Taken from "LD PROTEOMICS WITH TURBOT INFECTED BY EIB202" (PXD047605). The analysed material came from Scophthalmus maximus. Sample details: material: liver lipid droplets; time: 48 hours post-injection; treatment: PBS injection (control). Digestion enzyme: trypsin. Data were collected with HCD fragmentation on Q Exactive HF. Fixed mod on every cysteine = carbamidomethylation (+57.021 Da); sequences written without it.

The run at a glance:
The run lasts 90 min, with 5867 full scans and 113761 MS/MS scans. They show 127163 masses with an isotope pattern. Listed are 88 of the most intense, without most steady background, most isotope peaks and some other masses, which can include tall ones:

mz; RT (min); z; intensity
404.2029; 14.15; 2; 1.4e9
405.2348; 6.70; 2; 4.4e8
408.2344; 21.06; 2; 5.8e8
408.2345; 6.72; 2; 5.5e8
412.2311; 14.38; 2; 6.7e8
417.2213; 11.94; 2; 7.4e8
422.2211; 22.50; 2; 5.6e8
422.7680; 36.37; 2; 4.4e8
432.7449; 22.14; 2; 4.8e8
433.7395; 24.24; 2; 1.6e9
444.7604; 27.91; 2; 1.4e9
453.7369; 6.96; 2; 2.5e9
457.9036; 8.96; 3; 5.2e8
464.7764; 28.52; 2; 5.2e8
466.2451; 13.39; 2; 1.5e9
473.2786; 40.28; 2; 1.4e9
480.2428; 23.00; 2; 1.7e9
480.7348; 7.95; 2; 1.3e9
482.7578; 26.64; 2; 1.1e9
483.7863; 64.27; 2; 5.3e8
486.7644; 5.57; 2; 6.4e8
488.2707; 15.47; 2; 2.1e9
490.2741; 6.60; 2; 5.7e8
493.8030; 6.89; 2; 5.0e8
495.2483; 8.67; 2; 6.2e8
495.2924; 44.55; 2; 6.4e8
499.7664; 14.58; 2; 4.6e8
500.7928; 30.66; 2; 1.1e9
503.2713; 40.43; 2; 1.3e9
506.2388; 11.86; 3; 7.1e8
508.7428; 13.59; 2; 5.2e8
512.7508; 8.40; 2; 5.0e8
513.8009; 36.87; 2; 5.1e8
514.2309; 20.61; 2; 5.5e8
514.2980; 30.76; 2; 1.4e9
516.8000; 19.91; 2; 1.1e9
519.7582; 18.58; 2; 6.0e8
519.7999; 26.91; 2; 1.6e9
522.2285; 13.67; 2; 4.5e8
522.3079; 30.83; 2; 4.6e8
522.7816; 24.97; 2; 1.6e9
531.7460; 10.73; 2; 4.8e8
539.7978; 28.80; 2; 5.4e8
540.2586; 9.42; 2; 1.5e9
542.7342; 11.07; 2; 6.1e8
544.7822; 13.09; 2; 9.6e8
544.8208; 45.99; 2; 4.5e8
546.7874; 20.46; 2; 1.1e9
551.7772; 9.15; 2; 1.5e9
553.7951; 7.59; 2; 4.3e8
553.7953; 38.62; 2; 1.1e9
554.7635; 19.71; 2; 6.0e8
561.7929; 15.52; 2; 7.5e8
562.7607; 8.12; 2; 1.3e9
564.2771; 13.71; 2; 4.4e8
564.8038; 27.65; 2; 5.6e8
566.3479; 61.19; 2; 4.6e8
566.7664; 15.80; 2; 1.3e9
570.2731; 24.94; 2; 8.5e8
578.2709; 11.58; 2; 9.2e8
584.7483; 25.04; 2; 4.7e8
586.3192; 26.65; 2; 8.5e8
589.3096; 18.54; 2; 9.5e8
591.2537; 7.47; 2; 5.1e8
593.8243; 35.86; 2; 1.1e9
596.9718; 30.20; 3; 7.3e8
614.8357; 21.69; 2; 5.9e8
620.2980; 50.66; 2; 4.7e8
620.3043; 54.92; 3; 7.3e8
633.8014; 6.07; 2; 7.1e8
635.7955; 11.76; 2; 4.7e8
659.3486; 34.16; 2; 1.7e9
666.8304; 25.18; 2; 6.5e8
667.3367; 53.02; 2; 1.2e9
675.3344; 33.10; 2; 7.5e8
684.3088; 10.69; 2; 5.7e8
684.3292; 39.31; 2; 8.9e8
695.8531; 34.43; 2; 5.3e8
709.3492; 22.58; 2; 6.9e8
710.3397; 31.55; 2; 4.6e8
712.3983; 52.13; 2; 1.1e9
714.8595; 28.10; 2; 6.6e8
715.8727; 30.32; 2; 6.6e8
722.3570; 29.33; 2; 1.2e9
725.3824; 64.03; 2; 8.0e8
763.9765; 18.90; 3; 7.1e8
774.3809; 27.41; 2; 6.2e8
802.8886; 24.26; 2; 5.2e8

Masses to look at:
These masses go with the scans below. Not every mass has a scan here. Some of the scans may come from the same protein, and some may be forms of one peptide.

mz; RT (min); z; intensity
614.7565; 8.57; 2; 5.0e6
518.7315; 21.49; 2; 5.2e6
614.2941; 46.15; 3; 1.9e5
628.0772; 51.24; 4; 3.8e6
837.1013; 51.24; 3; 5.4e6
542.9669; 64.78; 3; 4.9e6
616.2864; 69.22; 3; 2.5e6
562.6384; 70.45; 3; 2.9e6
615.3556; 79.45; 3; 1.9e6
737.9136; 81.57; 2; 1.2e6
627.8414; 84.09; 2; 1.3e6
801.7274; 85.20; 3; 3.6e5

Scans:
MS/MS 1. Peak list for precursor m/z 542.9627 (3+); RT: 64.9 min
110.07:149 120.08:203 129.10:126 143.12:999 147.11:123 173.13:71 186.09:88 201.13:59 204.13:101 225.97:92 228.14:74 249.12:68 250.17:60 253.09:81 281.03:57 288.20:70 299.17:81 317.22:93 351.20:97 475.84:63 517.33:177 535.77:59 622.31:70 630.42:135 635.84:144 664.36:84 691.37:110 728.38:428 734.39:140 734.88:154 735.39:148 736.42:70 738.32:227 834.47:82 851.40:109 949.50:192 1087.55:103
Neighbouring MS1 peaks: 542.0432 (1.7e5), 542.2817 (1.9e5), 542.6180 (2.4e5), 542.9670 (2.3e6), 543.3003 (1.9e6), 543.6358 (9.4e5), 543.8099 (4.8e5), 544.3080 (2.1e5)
Candidate peptides: unknown

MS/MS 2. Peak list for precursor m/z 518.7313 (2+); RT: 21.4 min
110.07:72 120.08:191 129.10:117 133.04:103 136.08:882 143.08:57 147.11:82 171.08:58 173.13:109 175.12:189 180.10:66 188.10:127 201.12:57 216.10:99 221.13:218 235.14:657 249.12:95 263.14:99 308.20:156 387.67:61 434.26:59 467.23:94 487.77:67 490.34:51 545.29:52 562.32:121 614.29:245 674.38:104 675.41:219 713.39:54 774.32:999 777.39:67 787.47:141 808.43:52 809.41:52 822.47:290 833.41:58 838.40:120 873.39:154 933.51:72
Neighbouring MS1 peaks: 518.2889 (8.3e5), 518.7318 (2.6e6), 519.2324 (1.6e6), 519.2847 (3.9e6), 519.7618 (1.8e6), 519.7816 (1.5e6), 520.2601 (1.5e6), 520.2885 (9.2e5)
Candidate peptides:
- YVCFYER	99%
Protein: Vacuolar protein sorting-associated protein 35 (SMAX5B_003242, A0A2U9BDK3)
Peak assignments:
- 175.12: y1+ +R
- 467.23: y3+ +YE
- 614.29: y4+ +F
- 774.32: y5+ +C
- 387.67: y5++
- 873.39: y6+ +V
- 263.14: b2+ +YV
- 235.14: a2+
- 120.08: immonium F
- 133.04: immonium C(cam)
- 136.08: immonium Y

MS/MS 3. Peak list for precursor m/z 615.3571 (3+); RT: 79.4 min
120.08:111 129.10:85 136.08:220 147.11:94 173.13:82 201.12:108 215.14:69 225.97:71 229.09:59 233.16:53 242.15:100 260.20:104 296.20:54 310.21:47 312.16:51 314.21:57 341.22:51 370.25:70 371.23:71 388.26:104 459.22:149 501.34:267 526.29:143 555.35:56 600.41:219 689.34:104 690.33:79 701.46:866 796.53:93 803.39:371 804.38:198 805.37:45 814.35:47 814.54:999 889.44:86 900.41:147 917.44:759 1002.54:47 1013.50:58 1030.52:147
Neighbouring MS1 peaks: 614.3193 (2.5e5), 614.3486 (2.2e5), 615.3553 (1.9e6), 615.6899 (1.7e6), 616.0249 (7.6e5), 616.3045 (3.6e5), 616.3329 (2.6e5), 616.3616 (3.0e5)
Candidate peptides:
- IPVDTYNNILTVLQLK	98%
Protein: Vacuolar protein sorting-associated protein 35 (SMAX5B_003242, A0A2U9BDK3)
Peak assignments:
- 147.11: y1+ +K
- 260.20: y2+ +L
- 388.26: y3+ +Q
- 501.34: y4+ +L
- 600.41: y5+ +V
- 701.46: y6+ +T
- 814.54: y7+ +L
- 310.21: b3+ +IPV
- 526.29: b5+ +DT
- 689.34: b6+ +Y
- 803.39: b7+ +N
- 917.44: b8+ +N
- 1030.52: b9+ +I
- 129.10: y1-H2O+
- 370.25: y3-H2O+
- 371.23: y3-NH3+
- 796.53: y7-H2O+
- 900.41: b8-NH3+
- 1013.50: b9-NH3+
- 889.44: a8+
- 173.13: TV-CO internal
- 201.12: TV internal
- 215.14: LT internal
- 229.09: NN internal
- 242.15: LQ internal
- 296.20: LTV-H2O internal
- 312.16: PVD internal
- 314.21: LTV internal
- 341.22: NIL internal
- 136.08: immonium Y

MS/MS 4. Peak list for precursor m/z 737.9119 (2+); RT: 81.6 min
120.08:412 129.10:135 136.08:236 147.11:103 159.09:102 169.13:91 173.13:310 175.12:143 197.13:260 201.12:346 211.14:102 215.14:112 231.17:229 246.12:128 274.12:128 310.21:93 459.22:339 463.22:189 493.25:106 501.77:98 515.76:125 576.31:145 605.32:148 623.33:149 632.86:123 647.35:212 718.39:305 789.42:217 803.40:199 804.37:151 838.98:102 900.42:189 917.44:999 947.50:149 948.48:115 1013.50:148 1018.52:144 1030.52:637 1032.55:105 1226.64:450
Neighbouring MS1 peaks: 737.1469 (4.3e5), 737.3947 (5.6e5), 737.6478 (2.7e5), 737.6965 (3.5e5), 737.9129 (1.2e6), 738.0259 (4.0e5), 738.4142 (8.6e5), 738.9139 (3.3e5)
Against scan 3, the neutral mass is about 369.24 Da lighter. Recurring here: that scan's b3+, b7+, b8+ and b9+. Moved by the same mass: that scan's y5+ to 231.17 (y2+ here).
Candidate peptides:
- IPVDTYNNILTVL	99%
Protein: Vacuolar protein sorting-associated protein 35 (SMAX5B_003242, A0A2U9BDK3)
Peak assignments:
- 231.17: y2+ +VL
- 211.14: b2+ +IP
- 310.21: b3+ +V
- 803.40: b7+
- 917.44: b8+ +N
- 1030.52: b9+ +I
- 1013.50: b9-NH3+
- 1226.64: b11-H2O+
- 136.08: immonium Y

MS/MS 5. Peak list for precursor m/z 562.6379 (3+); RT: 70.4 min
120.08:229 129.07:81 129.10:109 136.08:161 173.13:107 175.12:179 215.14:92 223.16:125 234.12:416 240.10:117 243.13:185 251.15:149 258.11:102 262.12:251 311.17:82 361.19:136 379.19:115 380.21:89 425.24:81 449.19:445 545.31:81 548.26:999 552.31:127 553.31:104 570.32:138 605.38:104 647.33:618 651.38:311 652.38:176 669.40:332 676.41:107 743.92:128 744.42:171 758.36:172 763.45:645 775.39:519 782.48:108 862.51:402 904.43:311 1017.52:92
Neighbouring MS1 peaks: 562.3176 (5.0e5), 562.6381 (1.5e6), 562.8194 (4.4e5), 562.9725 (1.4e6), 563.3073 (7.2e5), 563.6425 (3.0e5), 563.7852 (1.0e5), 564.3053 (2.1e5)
Candidate peptides:
- QTVLAGVLEQVVNCR	99%
Protein: Vacuolar protein sorting-associated protein 35 (SMAX5B_003242, A0A2U9BDK3)
Peak assignments:
- 175.12: y1+ +R
- 449.19: y3+ +NC
- 548.26: y4+ +V
- 647.33: y5+ +V
- 775.39: y6+ +Q
- 904.43: y7+ +E
- 1017.52: y8+ +L
- 570.32: b6+
- 669.40: b7+ +V
- 782.48: b8+ +L
- 758.36: y6-NH3+
- 311.17: b3-H2O+
- 425.24: b4-NH3+
- 552.31: b6-H2O+
- 651.38: b7-H2O+
- 129.07: AG internal
- 215.14: LE-CO internal
- 240.10: EQ-H2O internal
- 243.13: LE internal
- 258.11: EQ internal
Another precursor seems to contribute: NFVSAFLLGR/2 at m/z 562.32, with b2+ 262.12, b3+ 361.19, y5+ 605.38, y6+ 676.41, y7+ 763.45, y8+ 862.51

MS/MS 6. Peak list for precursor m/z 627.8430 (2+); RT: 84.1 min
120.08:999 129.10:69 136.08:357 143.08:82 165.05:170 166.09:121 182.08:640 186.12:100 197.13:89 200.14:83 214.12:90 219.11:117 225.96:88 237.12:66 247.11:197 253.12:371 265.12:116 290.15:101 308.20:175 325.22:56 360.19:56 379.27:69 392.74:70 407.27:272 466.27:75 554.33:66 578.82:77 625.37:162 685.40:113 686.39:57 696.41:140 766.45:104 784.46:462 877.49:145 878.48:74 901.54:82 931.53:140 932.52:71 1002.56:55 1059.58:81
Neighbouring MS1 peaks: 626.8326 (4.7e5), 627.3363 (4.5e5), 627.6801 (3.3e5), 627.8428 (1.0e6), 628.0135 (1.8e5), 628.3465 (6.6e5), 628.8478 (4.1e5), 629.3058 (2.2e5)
Candidate peptides:
- YTLPPLVFAAY	99%
Protein: Vacuolar protein sorting-associated protein 35 (SMAX5B_003242, A0A2U9BDK3)
Peak assignments:
- 182.08: y1+ +Y
- 253.12: y2+ +A
- 877.49: y8+
- 265.12: b2+ +YT
- 685.40: b6+
- 784.46: b7+ +V
- 931.53: b8+ +F
- 1002.56: b9+ +A
- 247.11: b2-H2O+
- 360.19: b3-H2O+
- 766.45: b7-H2O+
- 237.12: a2+
- 143.08: AA internal
- 219.11: FA internal
- 290.15: FAA internal
- 308.20: LPP internal
- 407.27: PPLV internal
- 554.33: PPLVF internal
- 625.37: PPLVFA internal
- 120.08: immonium F
- 136.08: immonium Y

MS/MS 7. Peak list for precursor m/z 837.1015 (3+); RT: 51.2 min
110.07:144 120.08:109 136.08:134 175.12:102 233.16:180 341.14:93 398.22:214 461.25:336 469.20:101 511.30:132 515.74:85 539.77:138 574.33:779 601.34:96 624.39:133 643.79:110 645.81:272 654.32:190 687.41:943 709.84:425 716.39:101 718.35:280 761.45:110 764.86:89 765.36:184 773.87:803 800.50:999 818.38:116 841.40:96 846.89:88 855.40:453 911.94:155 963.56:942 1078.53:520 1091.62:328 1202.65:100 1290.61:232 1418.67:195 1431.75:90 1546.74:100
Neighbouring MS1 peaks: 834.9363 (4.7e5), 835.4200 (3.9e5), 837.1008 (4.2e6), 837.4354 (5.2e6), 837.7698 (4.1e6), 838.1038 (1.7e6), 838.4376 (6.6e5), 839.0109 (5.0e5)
Candidate peptides:
- FIHLLHSDDPDQQYLILNTAR	99%
Protein: Vacuolar protein sorting-associated protein 35 (SMAX5B_003242, A0A2U9BDK3)
Peak assignments:
- 175.12: y1+ +R
- 461.25: y4+ +NTA
- 574.33: y5+ +L
- 687.41: y6+ +I
- 800.50: y7+ +L
- 963.56: y8+ +Y
- 1091.62: y9+ +Q
- 1431.75: y12+ +PDQ
- 716.39: y12++
- 398.22: b3+ +FIH
- 511.30: b4+ +L
- 624.39: b5+ +L
- 761.45: b6+ +H
- 1078.53: b9+ +SDD
- 539.77: b9++
- 1290.61: b11+ +PD
- 645.81: b11++
- 1418.67: b12+ +Q
- 709.84: b12++
- 773.87: b13++ +Q
- 855.40: b14++ +Y
- 911.94: b15++ +L
- 1202.65: y10-NH3+
- 601.34: y10-H2O++
- 764.86: b13-H2O++
- 765.36: b13-NH3++
- 846.89: b14-NH3++
- 233.16: a2+
- 341.14: PDQ internal
- 469.20: PDQQ internal
- 110.07: immonium H
- 120.08: immonium F
- 136.08: immonium Y

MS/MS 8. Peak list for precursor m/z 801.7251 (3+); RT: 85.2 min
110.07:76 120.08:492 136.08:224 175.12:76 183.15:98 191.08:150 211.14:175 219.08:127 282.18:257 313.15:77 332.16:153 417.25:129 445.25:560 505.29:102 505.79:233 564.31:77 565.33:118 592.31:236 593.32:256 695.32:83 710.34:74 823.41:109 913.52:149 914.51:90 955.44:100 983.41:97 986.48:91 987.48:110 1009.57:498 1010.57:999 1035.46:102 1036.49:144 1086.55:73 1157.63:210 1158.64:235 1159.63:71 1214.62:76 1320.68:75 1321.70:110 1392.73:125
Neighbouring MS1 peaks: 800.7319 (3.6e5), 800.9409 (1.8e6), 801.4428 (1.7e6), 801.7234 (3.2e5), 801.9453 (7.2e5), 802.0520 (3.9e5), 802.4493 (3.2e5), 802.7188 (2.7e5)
Candidate peptides:
- M[+15.9949]AISDELHYLEVYLTDEFAK	70%
Protein: Vacuolar protein sorting-associated protein 35 (SMAX5B_003242, A0A2U9BDK3), if the peptide is right
Peak assignments:
- 710.34: y6+
- 823.41: y7+ +L
- 986.48: y8+ +Y
- 1214.62: y10+ +EV
- 1036.49: y17++
- 219.08: b2+ +M[+15.9949]A
- 332.16: b3+ +I
- 955.44: b16++
- 191.08: a2+
- 110.07: immonium H
- 120.08: immonium F
- 136.08: immonium Y

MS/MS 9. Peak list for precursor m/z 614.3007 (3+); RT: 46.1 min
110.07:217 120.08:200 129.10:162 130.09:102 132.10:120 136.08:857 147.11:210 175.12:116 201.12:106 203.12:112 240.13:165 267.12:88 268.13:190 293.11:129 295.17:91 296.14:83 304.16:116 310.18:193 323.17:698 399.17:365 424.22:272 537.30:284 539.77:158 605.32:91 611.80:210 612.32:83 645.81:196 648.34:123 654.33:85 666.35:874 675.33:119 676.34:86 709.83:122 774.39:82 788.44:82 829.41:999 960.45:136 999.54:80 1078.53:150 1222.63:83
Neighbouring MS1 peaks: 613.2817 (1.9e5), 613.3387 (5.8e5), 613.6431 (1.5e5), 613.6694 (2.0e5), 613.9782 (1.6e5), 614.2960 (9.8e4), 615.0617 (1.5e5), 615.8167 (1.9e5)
Relative to scan 7, the neutral mass is about 668.40 Da lighter. The peaks in common include scan 7's b9+, b9++, b11++ and b12++. Moved by the same mass: that scan's y7+ to 132.10 (y1+ here).
Candidate peptides:
- FIHLLHSDDPDQQYL	80%
Protein: Vacuolar protein sorting-associated protein 35 (SMAX5B_003242, A0A2U9BDK3), if the peptide is right
Peak assignments:
- 132.10: y1+ +L
- 295.17: y2+ +Y
- 1078.53: b9+
- 539.77: b9++
- 645.81: b11++ +PD
- 709.83: b12++ +Q
- 110.07: immonium H
- 120.08: immonium F
- 136.08: immonium Y

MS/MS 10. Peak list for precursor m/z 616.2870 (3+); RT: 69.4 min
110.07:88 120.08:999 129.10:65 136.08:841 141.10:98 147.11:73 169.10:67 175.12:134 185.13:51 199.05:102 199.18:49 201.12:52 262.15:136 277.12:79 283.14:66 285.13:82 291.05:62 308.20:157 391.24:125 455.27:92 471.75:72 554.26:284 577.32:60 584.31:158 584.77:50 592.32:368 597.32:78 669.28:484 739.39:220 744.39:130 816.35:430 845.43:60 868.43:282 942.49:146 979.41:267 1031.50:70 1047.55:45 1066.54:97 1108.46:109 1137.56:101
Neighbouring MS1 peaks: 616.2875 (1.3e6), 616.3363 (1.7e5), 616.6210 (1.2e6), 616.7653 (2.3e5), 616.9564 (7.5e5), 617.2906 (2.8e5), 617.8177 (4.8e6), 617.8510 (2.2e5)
Candidate peptides:
- HFPPLFEYFDYESR	99%
Protein: Vacuolar protein sorting-associated protein 35 (SMAX5B_003242, A0A2U9BDK3)
Peak assignments:
- 175.12: y1+ +R
- 262.15: y2+ +S
- 554.26: y4+ +YE
- 669.28: y5+ +D
- 816.35: y6+ +F
- 979.41: y7+ +Y
- 1108.46: y8+ +E
- 285.13: b2+ +HF
- 592.32: b5+ +PPL
- 739.39: b6+ +F
- 868.43: b7+ +E
- 1031.50: b8+ +Y
- 277.12: FE internal
- 308.20: PPL internal
- 455.27: FPPL internal
- 584.31: PPLFE internal
- 110.07: immonium H
- 120.08: immonium F
- 136.08: immonium Y

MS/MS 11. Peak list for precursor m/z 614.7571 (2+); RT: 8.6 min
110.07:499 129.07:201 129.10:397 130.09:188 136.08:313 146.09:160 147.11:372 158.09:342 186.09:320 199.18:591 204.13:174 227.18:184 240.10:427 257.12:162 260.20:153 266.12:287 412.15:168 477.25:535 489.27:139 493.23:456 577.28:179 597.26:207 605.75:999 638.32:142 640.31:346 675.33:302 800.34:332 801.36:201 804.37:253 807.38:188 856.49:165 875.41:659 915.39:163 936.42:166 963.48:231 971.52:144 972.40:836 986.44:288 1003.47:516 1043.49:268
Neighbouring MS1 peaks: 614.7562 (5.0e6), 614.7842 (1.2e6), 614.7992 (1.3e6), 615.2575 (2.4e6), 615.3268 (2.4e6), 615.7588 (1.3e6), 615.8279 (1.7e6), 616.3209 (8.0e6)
Candidate peptides:
- QQGDCYGCLK	99%
Protein: Putative barrier-to-autointegration factor (banf1, A0A2U9B939)
Peak assignments:
- 147.11: y1+ +K
- 260.20: y2+ +L
- 477.25: y4+ +GC
- 640.31: y5+ +Y
- 800.34: y6+ +C
- 972.40: y8+ +GD
- 257.12: b2+ +QQ
- 129.10: y1-H2O+
- 130.09: y1-NH3+
- 240.10: b2-NH3+
- 412.15: b4-NH3+
- 605.75: p-H2O++
- 136.08: immonium Y
Another precursor seems to contribute: IIQAEGEAEAAK/2 at m/z 615.32, with b2+ 227.18, y5+ 489.27, y7+ 675.33, y8+ 804.37, y9+ 875.41, y10+ 1003.47

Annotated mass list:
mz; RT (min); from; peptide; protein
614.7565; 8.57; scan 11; QQGDCYGCLK; banf1
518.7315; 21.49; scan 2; YVCFYER; Vacuolar protein sorting-associated protein 35 (A0A2U9BDK3)
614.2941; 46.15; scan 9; FIHLLHSDDPDQQYL (uncertain); Vacuolar protein sorting-associated protein 35 (A0A2U9BDK3), if the peptide is right
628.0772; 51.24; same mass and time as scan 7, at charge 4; FIHLLHSDDPDQQYLILNTAR; Vacuolar protein sorting-associated protein 35 (A0A2U9BDK3)
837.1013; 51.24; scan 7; FIHLLHSDDPDQQYLILNTAR; Vacuolar protein sorting-associated protein 35 (A0A2U9BDK3)
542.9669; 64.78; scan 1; unlabelled; -
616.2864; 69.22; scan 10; HFPPLFEYFDYESR; Vacuolar protein sorting-associated protein 35 (A0A2U9BDK3)
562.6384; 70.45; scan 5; QTVLAGVLEQVVNCR; Vacuolar protein sorting-associated protein 35 (A0A2U9BDK3)
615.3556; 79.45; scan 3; IPVDTYNNILTVLQLK; Vacuolar protein sorting-associated protein 35 (A0A2U9BDK3)
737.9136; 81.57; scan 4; IPVDTYNNILTVL; Vacuolar protein sorting-associated protein 35 (A0A2U9BDK3)
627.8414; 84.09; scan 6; YTLPPLVFAAY; Vacuolar protein sorting-associated protein 35 (A0A2U9BDK3)
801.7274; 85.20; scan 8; M[+15.9949]AISDELHYLEVYLTDEFAK (uncertain); Vacuolar protein sorting-associated protein 35 (A0A2U9BDK3), if the peptide is right

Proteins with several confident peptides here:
- Scans 2, 3, 4, 5, 6, 7 and 10: 7 peptides of Vacuolar protein sorting-associated protein 35 (SMAX5B_003242, A0A2U9BDK3). These scans cover residues 449-463, 613-642, 703-723, 736-746 and 936-942 of its 1005 residues. Scans 8 and 9 may belong here too.